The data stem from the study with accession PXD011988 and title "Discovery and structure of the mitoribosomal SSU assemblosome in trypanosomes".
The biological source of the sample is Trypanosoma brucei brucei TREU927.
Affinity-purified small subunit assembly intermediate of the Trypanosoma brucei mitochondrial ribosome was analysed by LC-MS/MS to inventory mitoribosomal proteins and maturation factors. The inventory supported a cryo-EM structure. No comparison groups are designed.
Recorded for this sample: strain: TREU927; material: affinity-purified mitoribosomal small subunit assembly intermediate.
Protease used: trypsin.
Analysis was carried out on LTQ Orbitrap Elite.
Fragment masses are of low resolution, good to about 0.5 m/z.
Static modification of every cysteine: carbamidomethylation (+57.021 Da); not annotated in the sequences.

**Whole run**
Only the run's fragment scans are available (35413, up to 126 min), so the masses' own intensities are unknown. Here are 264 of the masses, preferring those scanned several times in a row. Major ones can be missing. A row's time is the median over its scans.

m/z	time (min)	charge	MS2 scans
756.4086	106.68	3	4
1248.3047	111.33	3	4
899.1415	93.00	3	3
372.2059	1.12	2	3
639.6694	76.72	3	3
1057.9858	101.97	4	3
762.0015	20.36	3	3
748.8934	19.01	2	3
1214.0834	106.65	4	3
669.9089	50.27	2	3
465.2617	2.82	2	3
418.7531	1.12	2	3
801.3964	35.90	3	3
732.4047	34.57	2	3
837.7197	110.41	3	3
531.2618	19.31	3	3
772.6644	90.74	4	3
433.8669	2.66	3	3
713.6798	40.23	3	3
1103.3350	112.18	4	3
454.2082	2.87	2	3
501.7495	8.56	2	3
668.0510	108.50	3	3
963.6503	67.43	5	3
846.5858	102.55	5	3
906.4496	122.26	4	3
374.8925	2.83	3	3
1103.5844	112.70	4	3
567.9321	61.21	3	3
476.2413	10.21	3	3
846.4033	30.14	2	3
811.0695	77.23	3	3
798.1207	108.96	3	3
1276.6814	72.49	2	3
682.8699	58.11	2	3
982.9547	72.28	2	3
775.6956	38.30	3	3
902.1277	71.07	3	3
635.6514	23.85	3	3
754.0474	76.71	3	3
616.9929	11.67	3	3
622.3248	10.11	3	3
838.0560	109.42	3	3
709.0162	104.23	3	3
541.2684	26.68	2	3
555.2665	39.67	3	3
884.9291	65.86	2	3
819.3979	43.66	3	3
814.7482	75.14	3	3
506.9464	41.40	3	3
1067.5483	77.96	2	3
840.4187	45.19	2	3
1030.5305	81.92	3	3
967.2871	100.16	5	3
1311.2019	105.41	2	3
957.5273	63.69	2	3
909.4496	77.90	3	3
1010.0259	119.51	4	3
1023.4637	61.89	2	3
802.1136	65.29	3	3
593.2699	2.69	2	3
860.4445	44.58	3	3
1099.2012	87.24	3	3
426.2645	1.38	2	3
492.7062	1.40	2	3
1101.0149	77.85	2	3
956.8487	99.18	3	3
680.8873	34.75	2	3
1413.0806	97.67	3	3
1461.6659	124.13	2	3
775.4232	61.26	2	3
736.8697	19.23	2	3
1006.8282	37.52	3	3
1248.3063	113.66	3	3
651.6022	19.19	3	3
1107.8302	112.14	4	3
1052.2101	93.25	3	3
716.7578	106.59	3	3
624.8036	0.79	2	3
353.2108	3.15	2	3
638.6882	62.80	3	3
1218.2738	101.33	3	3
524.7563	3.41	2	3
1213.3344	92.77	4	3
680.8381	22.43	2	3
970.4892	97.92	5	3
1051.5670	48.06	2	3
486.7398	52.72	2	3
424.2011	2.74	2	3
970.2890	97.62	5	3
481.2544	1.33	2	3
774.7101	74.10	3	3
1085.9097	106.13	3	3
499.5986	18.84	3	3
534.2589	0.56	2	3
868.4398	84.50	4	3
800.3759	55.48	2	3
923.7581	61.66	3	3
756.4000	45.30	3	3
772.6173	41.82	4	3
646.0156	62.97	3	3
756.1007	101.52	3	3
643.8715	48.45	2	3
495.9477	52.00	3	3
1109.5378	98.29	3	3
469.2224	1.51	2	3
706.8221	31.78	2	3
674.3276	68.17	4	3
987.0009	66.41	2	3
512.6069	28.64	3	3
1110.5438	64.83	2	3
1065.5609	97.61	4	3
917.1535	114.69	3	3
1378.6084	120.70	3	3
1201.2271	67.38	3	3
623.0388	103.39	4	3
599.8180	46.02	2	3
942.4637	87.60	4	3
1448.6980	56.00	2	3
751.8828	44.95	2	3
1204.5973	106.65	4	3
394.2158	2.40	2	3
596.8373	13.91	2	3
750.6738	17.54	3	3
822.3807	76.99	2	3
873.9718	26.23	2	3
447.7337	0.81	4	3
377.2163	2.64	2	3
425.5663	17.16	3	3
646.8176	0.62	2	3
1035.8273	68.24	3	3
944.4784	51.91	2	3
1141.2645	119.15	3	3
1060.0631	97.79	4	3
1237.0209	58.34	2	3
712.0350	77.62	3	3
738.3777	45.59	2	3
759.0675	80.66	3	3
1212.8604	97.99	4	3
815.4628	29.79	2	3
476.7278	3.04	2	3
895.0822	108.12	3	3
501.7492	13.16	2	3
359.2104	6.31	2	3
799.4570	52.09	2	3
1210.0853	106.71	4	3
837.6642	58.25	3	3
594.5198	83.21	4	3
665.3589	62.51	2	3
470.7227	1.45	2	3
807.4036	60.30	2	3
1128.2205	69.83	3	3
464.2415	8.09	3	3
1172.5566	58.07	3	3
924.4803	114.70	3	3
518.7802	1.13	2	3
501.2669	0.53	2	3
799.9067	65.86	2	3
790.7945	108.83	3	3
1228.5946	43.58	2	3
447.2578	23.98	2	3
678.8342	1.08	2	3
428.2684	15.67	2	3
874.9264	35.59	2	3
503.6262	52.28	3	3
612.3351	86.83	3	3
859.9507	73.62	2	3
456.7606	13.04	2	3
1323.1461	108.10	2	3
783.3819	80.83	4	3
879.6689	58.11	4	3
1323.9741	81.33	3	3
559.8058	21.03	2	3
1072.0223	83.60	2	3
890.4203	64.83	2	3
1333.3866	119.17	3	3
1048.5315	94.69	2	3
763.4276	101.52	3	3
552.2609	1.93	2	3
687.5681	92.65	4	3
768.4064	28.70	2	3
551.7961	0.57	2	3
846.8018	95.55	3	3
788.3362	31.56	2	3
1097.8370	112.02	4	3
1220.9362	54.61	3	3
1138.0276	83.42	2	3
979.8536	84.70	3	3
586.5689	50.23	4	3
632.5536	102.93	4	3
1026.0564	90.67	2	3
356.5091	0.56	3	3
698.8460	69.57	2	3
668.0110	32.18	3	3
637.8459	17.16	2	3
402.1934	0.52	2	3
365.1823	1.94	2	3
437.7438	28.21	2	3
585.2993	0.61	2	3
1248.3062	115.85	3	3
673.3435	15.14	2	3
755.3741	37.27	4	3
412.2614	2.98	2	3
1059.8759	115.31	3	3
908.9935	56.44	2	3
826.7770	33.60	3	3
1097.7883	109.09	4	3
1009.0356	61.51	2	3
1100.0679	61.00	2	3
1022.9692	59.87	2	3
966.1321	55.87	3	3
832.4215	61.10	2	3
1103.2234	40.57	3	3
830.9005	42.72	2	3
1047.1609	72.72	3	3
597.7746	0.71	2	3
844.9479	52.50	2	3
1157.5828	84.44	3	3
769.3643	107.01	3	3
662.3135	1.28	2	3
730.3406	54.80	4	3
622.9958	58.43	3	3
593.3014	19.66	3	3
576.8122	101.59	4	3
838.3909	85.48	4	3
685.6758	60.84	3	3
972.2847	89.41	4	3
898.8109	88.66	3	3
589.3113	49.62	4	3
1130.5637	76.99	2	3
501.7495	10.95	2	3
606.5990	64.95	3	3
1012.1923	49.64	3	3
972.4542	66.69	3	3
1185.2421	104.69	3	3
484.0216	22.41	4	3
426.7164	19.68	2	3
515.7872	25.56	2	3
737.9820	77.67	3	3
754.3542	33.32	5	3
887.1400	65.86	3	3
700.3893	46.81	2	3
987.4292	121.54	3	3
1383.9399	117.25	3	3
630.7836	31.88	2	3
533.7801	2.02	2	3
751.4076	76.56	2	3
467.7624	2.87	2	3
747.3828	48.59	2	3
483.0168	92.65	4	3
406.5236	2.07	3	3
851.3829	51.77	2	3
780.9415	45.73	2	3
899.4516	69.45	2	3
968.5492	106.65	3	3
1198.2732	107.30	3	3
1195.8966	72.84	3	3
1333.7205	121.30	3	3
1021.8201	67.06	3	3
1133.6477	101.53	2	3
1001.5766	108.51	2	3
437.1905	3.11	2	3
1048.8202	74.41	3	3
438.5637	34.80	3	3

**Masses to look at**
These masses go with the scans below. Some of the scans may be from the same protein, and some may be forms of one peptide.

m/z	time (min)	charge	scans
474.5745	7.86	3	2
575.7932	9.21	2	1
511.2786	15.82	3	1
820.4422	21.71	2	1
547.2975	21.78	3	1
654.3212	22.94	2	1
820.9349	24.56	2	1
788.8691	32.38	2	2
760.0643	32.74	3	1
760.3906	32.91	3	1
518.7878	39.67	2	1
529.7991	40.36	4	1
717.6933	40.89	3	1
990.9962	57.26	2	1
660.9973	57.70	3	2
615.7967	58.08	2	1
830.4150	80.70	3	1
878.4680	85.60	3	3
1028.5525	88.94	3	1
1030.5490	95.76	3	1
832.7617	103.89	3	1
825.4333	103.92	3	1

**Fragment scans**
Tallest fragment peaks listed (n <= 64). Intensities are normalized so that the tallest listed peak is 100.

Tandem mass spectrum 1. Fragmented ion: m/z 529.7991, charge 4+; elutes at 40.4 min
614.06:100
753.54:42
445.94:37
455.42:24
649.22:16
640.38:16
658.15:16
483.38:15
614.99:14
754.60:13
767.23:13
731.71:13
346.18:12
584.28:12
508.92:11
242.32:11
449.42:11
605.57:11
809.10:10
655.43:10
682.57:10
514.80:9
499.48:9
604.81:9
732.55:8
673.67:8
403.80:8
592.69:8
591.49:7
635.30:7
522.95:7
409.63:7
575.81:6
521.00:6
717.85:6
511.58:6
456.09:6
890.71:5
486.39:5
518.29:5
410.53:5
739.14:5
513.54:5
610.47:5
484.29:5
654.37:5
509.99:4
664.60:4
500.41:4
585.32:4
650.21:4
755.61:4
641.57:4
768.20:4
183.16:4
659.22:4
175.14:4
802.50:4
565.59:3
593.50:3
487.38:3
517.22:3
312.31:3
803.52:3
Top candidate: RGEALLIHPLTLFATHGNR 99%
From: Phytanoyl-CoA dioxygenase (Tb09.160.5320, Q38EL9)
Peak labels: 175.14 is y1 | 242.32 is y4 2+ | 346.18 is y3 | 445.94 is b8 2+ | 455.42 is y12 3+ | 483.38 is y4 | 484.29 is y4 M+1 | 508.92 is y9 2+ | 584.28 is y5 | 585.32 is y5 M+1 | 614.06 is y11 2+ | 640.38 is b6 | 641.57 is b6 M+1 | 655.43 is y6 | 658.15 is b12 2+ | 682.57 is y12 2+ | 731.71 is b13 2+ | 739.14 is y13 2+ | 753.54 is b7 | 754.60 is b7 M+1 | 767.23 is b14 2+ | 802.50 is y7

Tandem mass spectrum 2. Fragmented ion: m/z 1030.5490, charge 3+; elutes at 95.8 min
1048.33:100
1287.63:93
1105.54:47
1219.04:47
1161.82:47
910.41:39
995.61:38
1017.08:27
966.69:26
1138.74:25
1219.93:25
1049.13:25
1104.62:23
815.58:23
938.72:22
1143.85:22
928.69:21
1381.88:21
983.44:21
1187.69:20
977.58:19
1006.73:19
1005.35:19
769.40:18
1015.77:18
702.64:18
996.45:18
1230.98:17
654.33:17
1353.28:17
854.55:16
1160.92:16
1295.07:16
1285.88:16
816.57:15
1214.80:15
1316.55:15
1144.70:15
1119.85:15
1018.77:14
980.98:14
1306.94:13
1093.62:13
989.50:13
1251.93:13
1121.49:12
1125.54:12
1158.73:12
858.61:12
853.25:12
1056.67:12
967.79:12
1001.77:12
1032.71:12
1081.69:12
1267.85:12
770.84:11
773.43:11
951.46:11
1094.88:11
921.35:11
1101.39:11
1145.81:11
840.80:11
Top candidate: unknown

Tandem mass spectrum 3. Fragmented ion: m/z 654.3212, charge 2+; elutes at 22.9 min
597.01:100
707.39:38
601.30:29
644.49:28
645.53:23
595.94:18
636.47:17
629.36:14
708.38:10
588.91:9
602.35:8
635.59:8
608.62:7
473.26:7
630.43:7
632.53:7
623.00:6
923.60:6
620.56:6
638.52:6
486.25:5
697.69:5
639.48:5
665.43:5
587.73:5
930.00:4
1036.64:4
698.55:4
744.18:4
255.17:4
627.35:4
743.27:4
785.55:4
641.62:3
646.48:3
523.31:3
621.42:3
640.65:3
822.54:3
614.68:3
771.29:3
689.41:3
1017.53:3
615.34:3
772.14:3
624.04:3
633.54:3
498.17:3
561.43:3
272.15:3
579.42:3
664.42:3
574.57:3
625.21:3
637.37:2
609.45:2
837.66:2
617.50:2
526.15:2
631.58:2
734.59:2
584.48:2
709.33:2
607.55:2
Top candidate: DRITDALCSTR 99%
From: Chaperonin HSP60, mitochondrial (HSP60, Q37683)
Peak labels: 255.17 is b2-NH3 | 272.15 is b2 | 486.25 is b4 | 523.31 is y4 | 597.01 is y10 2+ | 601.30 is b5 | 602.35 is b5 M+1 | 636.47 is y5 | 637.37 is y5 M+1 | 644.49 is a6 | 689.41 is y6-H2O | 707.39 is y6 | 708.38 is y6 M+1 | 785.55 is b7 | 822.54 is y7 | 923.60 is y8 | 1036.64 is y9

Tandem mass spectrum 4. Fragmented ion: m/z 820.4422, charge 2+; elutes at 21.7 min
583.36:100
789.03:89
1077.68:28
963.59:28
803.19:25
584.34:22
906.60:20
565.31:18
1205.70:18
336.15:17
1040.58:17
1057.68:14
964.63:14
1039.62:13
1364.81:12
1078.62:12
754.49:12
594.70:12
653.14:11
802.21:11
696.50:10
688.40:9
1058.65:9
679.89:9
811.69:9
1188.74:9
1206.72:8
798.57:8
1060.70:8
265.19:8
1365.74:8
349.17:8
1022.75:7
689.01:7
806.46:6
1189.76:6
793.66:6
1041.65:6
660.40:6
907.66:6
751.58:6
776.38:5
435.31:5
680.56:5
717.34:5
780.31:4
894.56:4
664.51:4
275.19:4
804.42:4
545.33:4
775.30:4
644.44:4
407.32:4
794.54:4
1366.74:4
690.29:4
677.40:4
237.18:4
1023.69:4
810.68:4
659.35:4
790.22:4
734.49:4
Top candidate: TYAVQNGPLLPHTTK 99%
From: Phytanoyl-CoA dioxygenase (Tb09.160.5320, Q38EL9)
Peak labels: 237.18 is a2 | 265.19 is b2 | 336.15 is b3 | 349.17 is y3 | 407.32 is a4 | 435.31 is b4 | 545.33 is b5-H2O | 565.31 is y5-H2O | 583.36 is y5 | 584.34 is y5 M+1 | 653.14 is y12 2+ | 659.35 is b6-H2O | 660.40 is b6-NH3 | 677.40 is b6 | 696.50 is y6 | 717.34 is b7-NH3 | 734.49 is b7 | 811.69 is precursor-H2O 2+ | 906.60 is y8 | 907.66 is y8 M+1 | 963.59 is y9 | 964.63 is y9 M+1 | 1039.62 is b10-H2O | 1040.58 is b10-NH3 | 1041.65 is b10-NH3 M+1 | 1057.68 is b10 | 1058.65 is b10 M+1 | 1060.70 is y10-NH3 | 1077.68 is y10 | 1078.62 is y10 M+1 | 1188.74 is y11-NH3 | 1189.76 is y11-NH3 M+1 | 1205.70 is y11 | 1206.72 is y11 M+1 | 1364.81 is a13

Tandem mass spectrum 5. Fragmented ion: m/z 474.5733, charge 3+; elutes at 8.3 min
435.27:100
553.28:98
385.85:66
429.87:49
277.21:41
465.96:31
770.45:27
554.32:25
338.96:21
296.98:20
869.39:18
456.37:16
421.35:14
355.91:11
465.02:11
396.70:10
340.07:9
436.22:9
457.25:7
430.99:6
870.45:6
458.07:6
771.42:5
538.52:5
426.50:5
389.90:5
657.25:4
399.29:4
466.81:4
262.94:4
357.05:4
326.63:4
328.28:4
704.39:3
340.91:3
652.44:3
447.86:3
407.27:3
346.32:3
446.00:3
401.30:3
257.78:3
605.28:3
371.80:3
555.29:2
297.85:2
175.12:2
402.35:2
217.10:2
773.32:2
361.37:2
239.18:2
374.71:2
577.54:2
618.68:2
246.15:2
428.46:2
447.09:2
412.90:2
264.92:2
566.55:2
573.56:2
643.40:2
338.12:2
Top candidate: DRGAPCLVPGSHR 99%
From: Phytanoyl-CoA dioxygenase (Tb09.160.5320, Q38EL9)
Peak labels: 175.12 is y1 | 277.21 is y5 2+ | 326.63 is y6 2+ | 385.85 is b7 2+ | 399.29 is y3 | 435.27 is b8 2+ | 456.37 is y4 | 553.28 is y5 | 554.32 is y5 M+1 | 652.44 is y6 | 657.25 is b6 | 770.45 is b7 | 771.42 is b7 M+1 | 869.39 is b8 | 870.45 is b8 M+1

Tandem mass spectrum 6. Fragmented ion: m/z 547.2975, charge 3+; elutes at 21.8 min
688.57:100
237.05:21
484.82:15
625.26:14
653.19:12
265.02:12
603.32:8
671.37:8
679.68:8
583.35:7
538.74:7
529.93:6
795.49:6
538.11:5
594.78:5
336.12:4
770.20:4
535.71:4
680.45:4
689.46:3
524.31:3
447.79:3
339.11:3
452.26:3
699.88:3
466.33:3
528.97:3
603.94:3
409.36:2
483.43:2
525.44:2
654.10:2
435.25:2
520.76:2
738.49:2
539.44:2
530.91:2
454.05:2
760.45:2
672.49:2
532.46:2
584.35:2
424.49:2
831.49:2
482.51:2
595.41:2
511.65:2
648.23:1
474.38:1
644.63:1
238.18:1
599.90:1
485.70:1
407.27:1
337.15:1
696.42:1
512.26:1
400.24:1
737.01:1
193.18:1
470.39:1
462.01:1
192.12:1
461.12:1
The same neutral mass as scan 4, in a different charge state and at about the same time. The peaks in common include scan 4's b2, b3, b4, y5 and y12 2+.
Top candidate: TYAVQNGPLLPHTTK 99%
From: Phytanoyl-CoA dioxygenase (Tb09.160.5320, Q38EL9)
Peak labels: 237.05 is a2 | 265.02 is b2 | 336.12 is b3 | 435.25 is b4 | 539.44 is y10 2+ | 583.35 is y5 | 584.35 is y5 M+1 | 603.32 is y11 2+ | 653.19 is y12 2+ | 688.57 is y13 2+

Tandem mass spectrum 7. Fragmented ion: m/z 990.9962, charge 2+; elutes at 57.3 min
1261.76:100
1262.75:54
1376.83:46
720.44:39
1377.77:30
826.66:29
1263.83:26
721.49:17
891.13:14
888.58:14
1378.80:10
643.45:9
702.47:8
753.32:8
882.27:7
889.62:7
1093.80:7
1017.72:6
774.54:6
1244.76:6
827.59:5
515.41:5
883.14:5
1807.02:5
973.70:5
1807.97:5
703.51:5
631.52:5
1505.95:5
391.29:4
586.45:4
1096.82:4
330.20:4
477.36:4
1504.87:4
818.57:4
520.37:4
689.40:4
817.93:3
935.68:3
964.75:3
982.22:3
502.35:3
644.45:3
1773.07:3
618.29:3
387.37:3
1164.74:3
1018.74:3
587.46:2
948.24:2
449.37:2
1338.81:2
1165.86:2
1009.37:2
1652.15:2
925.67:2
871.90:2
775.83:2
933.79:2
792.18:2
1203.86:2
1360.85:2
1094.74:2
Top candidate: SIEFKDPFENMGAQLVR 99%
From: Chaperonin HSP60, mitochondrial (HSP60, Q37683)
Peak labels: 330.20 is b3 | 387.37 is y3 | 449.37 is a4 | 477.36 is b4 | 515.41 is y4 | 586.45 is y5 | 631.52 is y11 2+ | 643.45 is y6 | 644.45 is y6 M+1 | 702.47 is b6-H2O | 720.44 is b6 | 721.49 is b6 M+1 | 753.32 is y13 2+ | 774.54 is y7 | 826.66 is y14 2+ | 888.58 is y8 | 889.62 is y8 M+1 | 891.13 is y15 2+ | 982.22 is precursor-H2O 2+ | 1017.72 is y9 | 1018.74 is y9 M+1 | 1164.74 is y10 | 1165.86 is y10 M+1 | 1244.76 is y11-NH3 | 1261.76 is y11 | 1262.75 is y11 M+1 | 1338.81 is b11 | 1376.83 is y12 | 1377.77 is y12 M+1 | 1504.87 is y13 | 1807.02 is b16 | 1807.97 is b16 M+1

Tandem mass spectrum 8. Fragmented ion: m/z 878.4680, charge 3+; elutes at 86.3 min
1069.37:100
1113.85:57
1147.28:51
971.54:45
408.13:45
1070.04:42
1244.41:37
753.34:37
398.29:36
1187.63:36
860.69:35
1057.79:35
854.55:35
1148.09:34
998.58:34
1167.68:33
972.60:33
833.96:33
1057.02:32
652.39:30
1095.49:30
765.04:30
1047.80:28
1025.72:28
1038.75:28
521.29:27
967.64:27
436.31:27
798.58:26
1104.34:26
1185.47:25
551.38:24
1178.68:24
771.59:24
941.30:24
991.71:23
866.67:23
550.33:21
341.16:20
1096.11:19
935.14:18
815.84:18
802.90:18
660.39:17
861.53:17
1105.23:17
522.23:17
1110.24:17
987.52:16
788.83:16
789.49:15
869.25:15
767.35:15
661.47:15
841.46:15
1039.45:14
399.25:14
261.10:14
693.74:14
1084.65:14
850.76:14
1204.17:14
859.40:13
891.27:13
Top candidate: SGRPLLIIADDVESEALTTMIFNK 99%
From: Chaperonin HSP60, mitochondrial (HSP60, Q37683)
Peak labels: 261.10 is y2 or y4 2+ | 398.29 is b4 | 408.13 is y3 | 521.29 is y4 | 652.39 is y5 | 753.34 is y6 | 789.49 is b15-H2O 2+ | 798.58 is b15 2+ | 833.96 is b16 2+ | 850.76 is b8 | 854.55 is y7 | 941.30 is b18 2+ | 967.64 is y8 | 991.71 is b19 2+ | 1038.75 is y9 | 1057.02 is b20 2+ | 1113.85 is b21 2+ | 1167.68 is y10 | 1244.41 is b23 2+

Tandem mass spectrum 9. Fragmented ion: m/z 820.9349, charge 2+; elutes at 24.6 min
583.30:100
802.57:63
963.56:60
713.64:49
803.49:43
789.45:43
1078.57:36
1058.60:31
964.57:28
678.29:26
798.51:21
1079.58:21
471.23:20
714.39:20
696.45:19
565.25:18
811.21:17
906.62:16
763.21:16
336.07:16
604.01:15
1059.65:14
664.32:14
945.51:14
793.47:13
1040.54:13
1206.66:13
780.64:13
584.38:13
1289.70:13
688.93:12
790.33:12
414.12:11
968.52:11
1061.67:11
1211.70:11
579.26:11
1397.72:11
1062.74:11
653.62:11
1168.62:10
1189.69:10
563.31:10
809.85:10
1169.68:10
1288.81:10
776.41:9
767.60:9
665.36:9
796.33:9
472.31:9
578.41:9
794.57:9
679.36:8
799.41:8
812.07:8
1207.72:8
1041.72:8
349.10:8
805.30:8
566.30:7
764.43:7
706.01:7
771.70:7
Compared with scan 6, this peptide measures about 0.98 Da heavier. Recurring here: scan 6's b3, y5 and y12 2+.
Top candidate: TYAVQN[+0.9840]GPLLPHTTK 99%
From: Phytanoyl-CoA dioxygenase (Tb09.160.5320, Q38EL9)
Peak labels: 336.07 is b3 | 349.10 is y3 | 563.31 is b5 | 583.30 is y5 | 584.38 is y5 M+1 | 604.01 is y11 2+ | 653.62 is y12 2+ | 678.29 is b6 | 696.45 is y6 | 906.62 is y8 | 945.51 is b9 | 963.56 is y9 | 964.57 is y9 M+1 | 1040.54 is b10-H2O | 1041.72 is b10-H2O M+1 | 1058.60 is b10 | 1059.65 is b10 M+1 | 1078.57 is y10 | 1079.58 is y10 M+1 | 1206.66 is y11 | 1207.72 is y11 M+1

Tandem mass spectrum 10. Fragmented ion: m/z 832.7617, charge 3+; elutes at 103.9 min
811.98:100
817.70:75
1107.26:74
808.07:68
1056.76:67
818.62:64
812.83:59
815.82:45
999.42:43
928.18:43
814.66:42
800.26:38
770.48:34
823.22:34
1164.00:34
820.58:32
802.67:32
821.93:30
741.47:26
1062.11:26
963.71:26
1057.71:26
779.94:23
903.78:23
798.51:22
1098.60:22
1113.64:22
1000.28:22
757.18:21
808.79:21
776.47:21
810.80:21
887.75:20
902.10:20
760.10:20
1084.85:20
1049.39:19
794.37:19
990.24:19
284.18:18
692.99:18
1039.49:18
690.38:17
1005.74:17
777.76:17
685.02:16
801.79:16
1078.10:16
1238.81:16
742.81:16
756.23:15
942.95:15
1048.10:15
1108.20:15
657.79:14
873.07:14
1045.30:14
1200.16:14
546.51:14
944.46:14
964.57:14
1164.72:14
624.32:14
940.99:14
Top candidate: VALTDAASVASLMMTAEAAVVDLPK + a sodium ion in place of a proton (+21.982 Da) (site open) 30%
From: Chaperonin HSP60, mitochondrial (HSP60, Q37683), if the peptide is right
Peak labels: 284.18 is b3 | 741.47 is y7 | 756.23 is y14 2+ | 928.18 is y18 2+ | 999.42 is y20 2+ | 1056.76 is y21 2+ | 1107.26 is y22 2+ | 1164.00 is y23 2+

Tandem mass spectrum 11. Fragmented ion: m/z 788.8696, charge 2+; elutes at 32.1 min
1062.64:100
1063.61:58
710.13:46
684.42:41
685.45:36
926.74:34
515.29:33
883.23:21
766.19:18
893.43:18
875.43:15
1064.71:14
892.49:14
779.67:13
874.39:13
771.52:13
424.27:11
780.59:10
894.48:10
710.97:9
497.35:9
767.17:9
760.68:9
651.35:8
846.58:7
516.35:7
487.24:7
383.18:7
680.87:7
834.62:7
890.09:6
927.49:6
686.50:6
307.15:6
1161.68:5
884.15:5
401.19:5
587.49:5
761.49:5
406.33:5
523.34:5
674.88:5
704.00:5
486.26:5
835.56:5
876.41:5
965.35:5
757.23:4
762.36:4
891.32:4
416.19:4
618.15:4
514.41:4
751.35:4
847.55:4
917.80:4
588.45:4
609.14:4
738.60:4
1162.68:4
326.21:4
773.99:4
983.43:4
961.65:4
Top candidate: TGPCVPWQQNYAR 99%
From: Phytanoyl-CoA dioxygenase (Tb09.160.5320, Q38EL9)
Peak labels: 416.19 is b4 | 487.24 is a5 | 497.35 is b5-H2O | 515.29 is b5 | 516.35 is b5 M+1 | 523.34 is y4 | 651.35 is y5 | 710.13 is y11 2+ | 738.60 is y12 2+ | 779.67 is y6 | 926.74 is b8 | 1062.64 is y8 | 1063.61 is y8 M+1 | 1161.68 is y9 | 1162.68 is y9 M+1

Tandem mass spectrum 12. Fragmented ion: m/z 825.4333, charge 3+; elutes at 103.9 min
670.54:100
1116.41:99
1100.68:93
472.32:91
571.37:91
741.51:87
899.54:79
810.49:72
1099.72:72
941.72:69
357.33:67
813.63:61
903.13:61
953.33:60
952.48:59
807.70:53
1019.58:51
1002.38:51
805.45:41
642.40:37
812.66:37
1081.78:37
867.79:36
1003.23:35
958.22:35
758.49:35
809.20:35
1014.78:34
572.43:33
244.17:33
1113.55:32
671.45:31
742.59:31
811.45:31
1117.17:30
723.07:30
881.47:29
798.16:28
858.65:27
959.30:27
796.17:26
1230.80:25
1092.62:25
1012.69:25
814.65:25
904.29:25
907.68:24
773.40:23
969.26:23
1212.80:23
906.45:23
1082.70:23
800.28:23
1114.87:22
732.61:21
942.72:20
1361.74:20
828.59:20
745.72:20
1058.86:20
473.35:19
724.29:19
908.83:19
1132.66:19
Top candidate: VALTDAASVASLMMTAEAAVVDLPK 99%
From: Chaperonin HSP60, mitochondrial (HSP60, Q37683)
Peak labels: 244.17 is y2 | 357.33 is y3 | 472.32 is y4 | 473.35 is y4 M+1 | 571.37 is y5 or b6 | 642.40 is b7 | 670.54 is y6 | 671.45 is y6 M+1 | 723.07 is b15-H2O 2+ | 741.51 is y7 | 742.59 is y7 M+1 | 758.49 is b16-H2O 2+ | 810.49 is b9-H2O | 811.45 is b9-H2O M+1 | 812.66 is y8 | 828.59 is b9 | 858.65 is b18-H2O 2+ | 867.79 is b18 2+ | 881.47 is b10-H2O | 899.54 is b10 | 903.13 is b19 2+ | 941.72 is y9 | 942.72 is y9 M+1 | 952.48 is y19 2+ or b20 2+ | 1002.38 is b21 2+ | 1012.69 is y10 | 1099.72 is b12 | 1113.55 is y11 | 1116.41 is b23 2+ | 1230.80 is b13 | 1361.74 is b14

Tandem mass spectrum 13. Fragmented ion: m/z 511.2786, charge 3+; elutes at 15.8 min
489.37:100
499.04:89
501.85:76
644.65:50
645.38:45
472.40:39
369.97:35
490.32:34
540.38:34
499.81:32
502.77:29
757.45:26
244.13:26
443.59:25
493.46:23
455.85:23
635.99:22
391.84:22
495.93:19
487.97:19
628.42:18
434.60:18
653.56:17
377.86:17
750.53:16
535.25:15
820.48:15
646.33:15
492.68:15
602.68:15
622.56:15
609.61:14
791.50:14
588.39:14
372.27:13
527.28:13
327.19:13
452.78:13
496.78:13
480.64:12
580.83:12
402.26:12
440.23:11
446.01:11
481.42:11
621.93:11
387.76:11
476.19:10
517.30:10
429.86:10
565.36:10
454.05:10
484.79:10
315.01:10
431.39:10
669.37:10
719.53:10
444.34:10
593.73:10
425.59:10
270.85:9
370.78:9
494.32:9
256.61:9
Top candidate: GRNVIIEQSYGAPK 99%
From: Chaperonin HSP60, mitochondrial (HSP60, Q37683)
Peak labels: 244.13 is y2 | 270.85 is b5 2+ | 372.27 is y4 | 391.84 is b7 2+ | 440.23 is y8 2+ | 455.85 is b8 2+ | 535.25 is y5 | 540.38 is b5 | 580.83 is b10 2+ | 609.61 is b11 2+ | 622.56 is y6 | 644.65 is b12 2+ | 653.56 is b6 | 750.53 is y7

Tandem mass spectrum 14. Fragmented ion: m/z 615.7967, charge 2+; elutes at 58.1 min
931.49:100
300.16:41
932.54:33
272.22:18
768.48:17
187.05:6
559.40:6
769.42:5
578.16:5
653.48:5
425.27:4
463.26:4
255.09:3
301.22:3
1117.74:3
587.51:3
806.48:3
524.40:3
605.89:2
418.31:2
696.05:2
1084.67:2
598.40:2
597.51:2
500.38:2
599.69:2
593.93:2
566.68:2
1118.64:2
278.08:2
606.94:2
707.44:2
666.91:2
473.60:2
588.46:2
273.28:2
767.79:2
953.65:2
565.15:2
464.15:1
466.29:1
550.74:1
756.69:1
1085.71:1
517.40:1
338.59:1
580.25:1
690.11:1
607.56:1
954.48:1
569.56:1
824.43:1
Top candidate: LWYDEVFMK 99%
From: Phytanoyl-CoA dioxygenase (Tb09.160.5320, Q38EL9)
Peak labels: 272.22 is a2 | 300.16 is b2 | 425.27 is y3 | 463.26 is b3 | 464.15 is b3 M+1 | 524.40 is y4 | 559.40 is y8 2+ | 578.16 is b4 | 653.48 is y5 | 768.48 is y6 | 769.42 is y6 M+1 | 806.48 is b6 | 931.49 is y7 | 932.54 is y7 M+1 | 1084.67 is b8 | 1085.71 is b8 M+1 | 1117.74 is y8 | 1118.64 is y8 M+1

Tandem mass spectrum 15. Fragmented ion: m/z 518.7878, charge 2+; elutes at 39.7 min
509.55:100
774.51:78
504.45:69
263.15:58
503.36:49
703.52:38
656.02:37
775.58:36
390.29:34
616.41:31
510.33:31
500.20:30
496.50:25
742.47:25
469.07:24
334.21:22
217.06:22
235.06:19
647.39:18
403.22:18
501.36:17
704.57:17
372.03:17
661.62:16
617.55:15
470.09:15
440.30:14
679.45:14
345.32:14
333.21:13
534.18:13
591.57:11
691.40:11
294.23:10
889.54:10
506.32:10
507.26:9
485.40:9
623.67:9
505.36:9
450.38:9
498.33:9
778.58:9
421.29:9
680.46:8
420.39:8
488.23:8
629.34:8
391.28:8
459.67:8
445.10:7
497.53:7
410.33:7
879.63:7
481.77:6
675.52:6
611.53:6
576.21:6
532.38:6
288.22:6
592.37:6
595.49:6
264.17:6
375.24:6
Top candidate: FDASILGSVK 99%
From: a variant or close relative of Chaperonin HSP60, mitochondrial (HSP60, Q37683)
Peak labels: 235.06 is a2 | 263.15 is b2 | 333.21 is y3 | 334.21 is b3 | 390.29 is y4 | 391.28 is y4 M+1 | 403.22 is b4-H2O | 421.29 is b4 | 485.40 is y5-H2O | 503.36 is y5 | 506.32 is a5 | 509.55 is precursor-H2O 2+ | 534.18 is b5 | 616.41 is y6 | 617.55 is y6 M+1 | 629.34 is b6-H2O | 647.39 is b6 | 703.52 is y7 | 704.57 is y7 M+1 | 774.51 is y8 | 775.58 is y8 M+1 | 889.54 is y9

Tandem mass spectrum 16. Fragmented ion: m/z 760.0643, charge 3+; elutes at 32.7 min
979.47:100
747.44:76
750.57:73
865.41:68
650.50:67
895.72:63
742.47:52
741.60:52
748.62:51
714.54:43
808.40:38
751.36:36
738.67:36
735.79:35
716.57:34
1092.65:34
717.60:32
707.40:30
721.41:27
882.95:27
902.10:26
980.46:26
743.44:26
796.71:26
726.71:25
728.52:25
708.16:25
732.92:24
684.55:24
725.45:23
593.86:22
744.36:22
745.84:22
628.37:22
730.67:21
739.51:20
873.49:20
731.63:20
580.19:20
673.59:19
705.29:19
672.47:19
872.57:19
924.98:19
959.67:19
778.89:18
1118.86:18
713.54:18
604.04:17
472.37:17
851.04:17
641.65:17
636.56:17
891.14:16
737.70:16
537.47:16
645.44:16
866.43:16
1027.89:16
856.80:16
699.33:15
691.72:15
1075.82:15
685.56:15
Top candidate: KATITKDDTVLLNGGGDVAMMK 90%
From: Chaperonin HSP60, mitochondrial (HSP60, Q37683)
Peak labels: 537.47 is b10 2+ | 593.86 is b11 2+ | 650.50 is b12 2+ | 707.40 is b13 2+ | 735.79 is b14 2+ | 751.36 is y7 | 808.40 is y8 | 865.41 is y9 | 866.43 is y9 M+1 | 873.49 is b8 | 891.14 is b18-H2O 2+ | 979.47 is y10 | 980.46 is y10 M+1 | 1075.82 is y21 2+ | 1092.65 is y11

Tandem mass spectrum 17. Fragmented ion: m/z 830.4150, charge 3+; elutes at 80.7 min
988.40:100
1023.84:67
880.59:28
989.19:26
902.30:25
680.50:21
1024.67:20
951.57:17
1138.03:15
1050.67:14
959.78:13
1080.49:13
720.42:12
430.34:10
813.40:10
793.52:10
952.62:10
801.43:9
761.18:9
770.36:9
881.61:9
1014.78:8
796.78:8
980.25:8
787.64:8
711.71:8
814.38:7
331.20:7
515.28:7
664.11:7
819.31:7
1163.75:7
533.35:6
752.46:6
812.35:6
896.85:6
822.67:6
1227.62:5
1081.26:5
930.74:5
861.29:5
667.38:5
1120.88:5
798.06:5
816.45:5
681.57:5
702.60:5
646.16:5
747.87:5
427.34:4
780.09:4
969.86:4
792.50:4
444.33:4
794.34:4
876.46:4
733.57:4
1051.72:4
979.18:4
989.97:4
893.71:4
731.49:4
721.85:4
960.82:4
Top candidate: TNDLAGDGTTTSAVLVASIFSEGIK with a sodium ion in place of a proton (+21.982 Da); the site is not settled 90%
From: Chaperonin HSP60, mitochondrial (HSP60, Q37683)
Peak labels: 331.20 is b3 | 427.34 is b4-NH3 | 444.33 is b4 | 515.28 is b5 | 533.35 is y5 | 667.38 is y13 2+ | 680.50 is y6 | 681.57 is y6 M+1 | 720.42 is b15 2+ | 770.36 is b16 2+ | 793.52 is y7 | 794.34 is y7 M+1 | 880.59 is y8 | 881.61 is y8 M+1 | 951.57 is y9 | 952.62 is y9 M+1 | 959.78 is y19 2+ | 988.40 is y20 2+ | 1014.78 is y21-H2O 2+ | 1023.84 is y21 2+ | 1050.67 is y10 | 1051.72 is y10 M+1 | 1080.49 is y22 2+ | 1138.03 is y23 2+ | 1163.75 is y11 | 1227.62 is b13

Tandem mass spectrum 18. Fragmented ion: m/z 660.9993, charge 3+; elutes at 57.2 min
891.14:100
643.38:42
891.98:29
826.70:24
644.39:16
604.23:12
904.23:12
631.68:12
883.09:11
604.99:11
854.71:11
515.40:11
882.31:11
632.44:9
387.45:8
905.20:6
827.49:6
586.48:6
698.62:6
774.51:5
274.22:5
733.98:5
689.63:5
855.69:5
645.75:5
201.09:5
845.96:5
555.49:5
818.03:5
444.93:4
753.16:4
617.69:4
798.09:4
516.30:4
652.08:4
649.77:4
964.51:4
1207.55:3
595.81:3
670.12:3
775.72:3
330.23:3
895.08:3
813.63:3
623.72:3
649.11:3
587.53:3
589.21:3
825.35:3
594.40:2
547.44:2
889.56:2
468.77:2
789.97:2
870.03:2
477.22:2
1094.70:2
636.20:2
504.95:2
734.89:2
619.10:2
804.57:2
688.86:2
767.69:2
The same neutral mass as scan 7, at another charge and at about the same time. The peaks in common include scan 7's y4, y5, y6, y7, y11 2+, y13 2+, y14 2+ and y15 2+.
Top candidate: SIEFKDPFENMGAQLVR 99%
From: Chaperonin HSP60, mitochondrial (HSP60, Q37683)
Peak labels: 201.09 is b2 | 274.22 is y2 | 330.23 is b3 | 387.45 is y3 | 444.93 is y8 2+ | 477.22 is b4 | 515.40 is y4 | 516.30 is y4 M+1 | 547.44 is b9 2+ | 586.48 is y5 | 587.53 is y5 M+1 | 604.23 is b10 2+ | 631.68 is y11 2+ | 643.38 is y6 | 644.39 is y6 M+1 | 688.86 is y12 2+ | 698.62 is b12 2+ | 733.98 is b13 2+ | 753.16 is y13 2+ | 774.51 is y7 | 798.09 is b14 2+ | 826.70 is y14 2+ | 854.71 is b15 2+ | 882.31 is y15-H2O 2+ or y15-NH3 2+ | 891.14 is y15 2+ | 904.23 is b16 2+ | 964.51 is b8 | 1207.55 is b10

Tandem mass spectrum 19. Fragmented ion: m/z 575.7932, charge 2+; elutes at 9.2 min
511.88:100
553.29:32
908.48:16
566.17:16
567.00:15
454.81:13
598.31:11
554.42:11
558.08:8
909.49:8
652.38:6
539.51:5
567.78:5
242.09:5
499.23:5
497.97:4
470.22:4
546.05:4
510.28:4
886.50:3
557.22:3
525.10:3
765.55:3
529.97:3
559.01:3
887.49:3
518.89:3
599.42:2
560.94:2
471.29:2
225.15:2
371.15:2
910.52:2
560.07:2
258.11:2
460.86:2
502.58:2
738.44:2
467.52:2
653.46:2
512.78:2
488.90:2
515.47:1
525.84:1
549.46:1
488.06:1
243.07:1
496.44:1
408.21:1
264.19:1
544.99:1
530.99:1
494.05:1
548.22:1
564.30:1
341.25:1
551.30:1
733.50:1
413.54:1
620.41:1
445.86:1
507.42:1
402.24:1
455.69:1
Against scan 5, this peptide measures about 271.13 Da lighter. Recurring here: scan 5's y5 and y6. Shifted by that mass: that scan's b7 to 499.23 (b5 here), b8 to 598.31 (b6 here).
Top candidate: GAPCLVPGSHR 99%
From: Phytanoyl-CoA dioxygenase (Tb09.160.5320, Q38EL9)
Peak labels: 499.23 is b5 | 511.88 is y9 2+ | 553.29 is y5 | 554.42 is y5 M+1 | 598.31 is b6 | 599.42 is b6 M+1 | 652.38 is y6 | 653.46 is y6 M+1 | 765.55 is y7 | 908.48 is y8-NH3 | 909.49 is y8-NH3 M+1

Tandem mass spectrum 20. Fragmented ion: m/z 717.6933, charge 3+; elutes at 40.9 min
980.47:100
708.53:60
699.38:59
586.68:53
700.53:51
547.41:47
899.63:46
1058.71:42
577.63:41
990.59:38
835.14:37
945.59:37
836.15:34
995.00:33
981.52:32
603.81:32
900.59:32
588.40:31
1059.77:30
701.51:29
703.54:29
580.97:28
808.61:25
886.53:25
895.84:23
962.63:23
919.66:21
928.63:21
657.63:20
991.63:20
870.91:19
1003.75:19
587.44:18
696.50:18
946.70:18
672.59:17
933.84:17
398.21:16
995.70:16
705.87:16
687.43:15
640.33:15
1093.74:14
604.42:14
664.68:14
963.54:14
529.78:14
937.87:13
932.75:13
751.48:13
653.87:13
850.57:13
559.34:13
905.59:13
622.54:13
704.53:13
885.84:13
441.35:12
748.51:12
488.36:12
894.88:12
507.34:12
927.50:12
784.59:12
Against scan 16, the neutral mass is about 127.11 Da lighter. Shared peaks include scan 16's y7 and y8. Moved by the same mass, divided by the ion's charge: scan 16's b12 2+ to 586.68 (b11 2+ here), b14 2+ to 672.59 (b13 2+ here).
Top candidate: ATITKDDTVLLN[+0.9840]GGGDVAMMK 85%
From: Chaperonin HSP60, mitochondrial (HSP60, Q37683)
Peak labels: 547.41 is y11 2+ | 586.68 is b11 2+ | 603.81 is y12 2+ | 672.59 is b13 2+ | 751.48 is y7 | 808.61 is y8 | 927.50 is b9-H2O | 928.63 is b9-NH3 or b19-H2O 2+ | 933.84 is y18 2+ | 937.87 is b19 2+ | 945.59 is b9 | 946.70 is b9 M+1 | 980.47 is y10 | 981.52 is y10 M+1 | 1058.71 is b10 | 1059.77 is b10 M+1 | 1093.74 is y11

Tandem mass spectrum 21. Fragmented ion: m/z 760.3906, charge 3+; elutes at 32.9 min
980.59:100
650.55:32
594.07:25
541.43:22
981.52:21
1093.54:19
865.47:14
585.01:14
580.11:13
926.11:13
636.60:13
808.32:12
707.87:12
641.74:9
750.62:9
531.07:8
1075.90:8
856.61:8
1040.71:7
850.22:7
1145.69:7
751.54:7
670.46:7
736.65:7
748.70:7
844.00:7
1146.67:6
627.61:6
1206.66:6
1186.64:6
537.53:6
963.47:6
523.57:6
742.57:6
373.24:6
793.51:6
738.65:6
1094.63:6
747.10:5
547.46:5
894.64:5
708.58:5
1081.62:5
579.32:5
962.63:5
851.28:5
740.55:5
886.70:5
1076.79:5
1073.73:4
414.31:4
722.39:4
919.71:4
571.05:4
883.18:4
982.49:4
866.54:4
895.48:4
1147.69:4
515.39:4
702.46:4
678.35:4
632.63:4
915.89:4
Against scan 16, the neutral mass is about 0.98 Da heavier. The peaks in common include that scan's b11 2+, b12 2+, b13 2+, y8 and y9.
Top candidate: KATITKDDTVLLN[+0.9840]GGGDVAMMK 98%
From: Chaperonin HSP60, mitochondrial (HSP60, Q37683)
Peak labels: 414.31 is b4 | 515.39 is b5 | 547.46 is y11 2+ | 579.32 is y5 | 585.01 is b11-H2O 2+ | 594.07 is b11 2+ | 650.55 is b12 2+ | 707.87 is b13 2+ | 736.65 is b14 2+ | 740.55 is b7-H2O | 793.51 is b16 2+ | 808.32 is y8 | 865.47 is y9 | 866.54 is y9 M+1 | 883.18 is y17 2+ | 963.47 is y10-NH3 | 980.59 is y10 | 981.52 is y10 M+1 | 1040.71 is y20 2+ | 1073.73 is b10 | 1093.54 is y11 | 1094.63 is y11 M+1 | 1186.64 is b11 | 1206.66 is y12

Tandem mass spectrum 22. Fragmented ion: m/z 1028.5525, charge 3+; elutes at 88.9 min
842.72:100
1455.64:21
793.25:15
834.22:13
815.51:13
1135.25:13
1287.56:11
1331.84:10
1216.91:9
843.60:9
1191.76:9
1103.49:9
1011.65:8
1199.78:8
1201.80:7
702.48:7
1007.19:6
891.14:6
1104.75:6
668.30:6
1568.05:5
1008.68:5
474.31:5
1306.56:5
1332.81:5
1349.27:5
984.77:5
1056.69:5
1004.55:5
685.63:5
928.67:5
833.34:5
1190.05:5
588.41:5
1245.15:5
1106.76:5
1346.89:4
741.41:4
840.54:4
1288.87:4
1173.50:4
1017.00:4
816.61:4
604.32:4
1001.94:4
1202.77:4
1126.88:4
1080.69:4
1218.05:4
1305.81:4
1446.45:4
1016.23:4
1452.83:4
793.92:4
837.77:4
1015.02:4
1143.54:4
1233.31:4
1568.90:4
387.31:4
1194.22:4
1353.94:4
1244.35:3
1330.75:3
Top candidate: AAWGM[+15.9949]HDLIYLPTITVAASQILNNSLVR 90%
From: Phytanoyl-CoA dioxygenase (Tb09.160.5320, Q38EL9)
Peak labels: 387.31 is y3 | 474.31 is y4 | 588.41 is y5 | 702.48 is y6 | 815.51 is y7 | 816.61 is y7 M+1 | 928.67 is y8 | 1011.65 is b9 | 1056.69 is y9 | 1135.25 is b21 2+ | 1143.54 is y10 | 1191.76 is b22 2+ | 1287.56 is b11 | 1305.81 is b24 2+ | 1349.27 is b25 2+ | 1455.64 is b27 2+

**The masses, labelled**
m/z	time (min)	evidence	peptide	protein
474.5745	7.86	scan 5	DRGAPCLVPGSHR	Phytanoyl-CoA dioxygenase (Q38EL9)
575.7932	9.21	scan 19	GAPCLVPGSHR	Phytanoyl-CoA dioxygenase (Q38EL9)
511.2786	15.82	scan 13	GRNVIIEQSYGAPK	HSP60
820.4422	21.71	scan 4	TYAVQNGPLLPHTTK	Phytanoyl-CoA dioxygenase (Q38EL9)
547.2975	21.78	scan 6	TYAVQNGPLLPHTTK	Phytanoyl-CoA dioxygenase (Q38EL9)
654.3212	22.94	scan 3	DRITDALCSTR	HSP60
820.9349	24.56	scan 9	TYAVQN[+0.9840]GPLLPHTTK	Phytanoyl-CoA dioxygenase (Q38EL9)
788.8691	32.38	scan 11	TGPCVPWQQNYAR	Phytanoyl-CoA dioxygenase (Q38EL9)
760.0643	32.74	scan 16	KATITKDDTVLLNGGGDVAMMK	HSP60
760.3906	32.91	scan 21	KATITKDDTVLLN[+0.9840]GGGDVAMMK	HSP60
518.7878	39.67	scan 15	FDASILGSVK	a variant or close relative of HSP60
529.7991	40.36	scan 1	RGEALLIHPLTLFATHGNR	Phytanoyl-CoA dioxygenase (Q38EL9)
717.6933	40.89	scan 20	ATITKDDTVLLN[+0.9840]GGGDVAMMK	HSP60
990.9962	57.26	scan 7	SIEFKDPFENMGAQLVR	HSP60
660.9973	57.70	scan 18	SIEFKDPFENMGAQLVR	HSP60
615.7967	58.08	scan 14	LWYDEVFMK	Phytanoyl-CoA dioxygenase (Q38EL9)
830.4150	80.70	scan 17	TNDLAGDGTTTSAVLVASIFSEGIK with a sodium ion in place of a proton (+21.982 Da); the site is not settled	HSP60
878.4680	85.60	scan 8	SGRPLLIIADDVESEALTTMIFNK	HSP60
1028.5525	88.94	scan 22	AAWGM[+15.9949]HDLIYLPTITVAASQILNNSLVR	Phytanoyl-CoA dioxygenase (Q38EL9)
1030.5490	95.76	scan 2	unknown	-
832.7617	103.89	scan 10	VALTDAASVASLMMTAEAAVVDLPK, carrying a sodium ion in place of a proton (+21.982 Da) at an undetermined site (only a guess)	HSP60, if the peptide is right
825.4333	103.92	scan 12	VALTDAASVASLMMTAEAAVVDLPK	HSP60

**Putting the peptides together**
- Scans 1, 4, 5, 6, 9, 11, 14, 19 and 22: 7 peptides of Phytanoyl-CoA dioxygenase (Tb09.160.5320, Q38EL9). These scans cover residues 146-182, 186-198, 220-232, 281-299 and 316-330 of its 366 residues.
- Scans 3, 7, 8, 12, 13, 15, 16, 17, 18, 20 and 21: 9 peptides of Chaperonin HSP60, mitochondrial (HSP60, Q37683) or of its close relatives. Scan 10 may belong here too.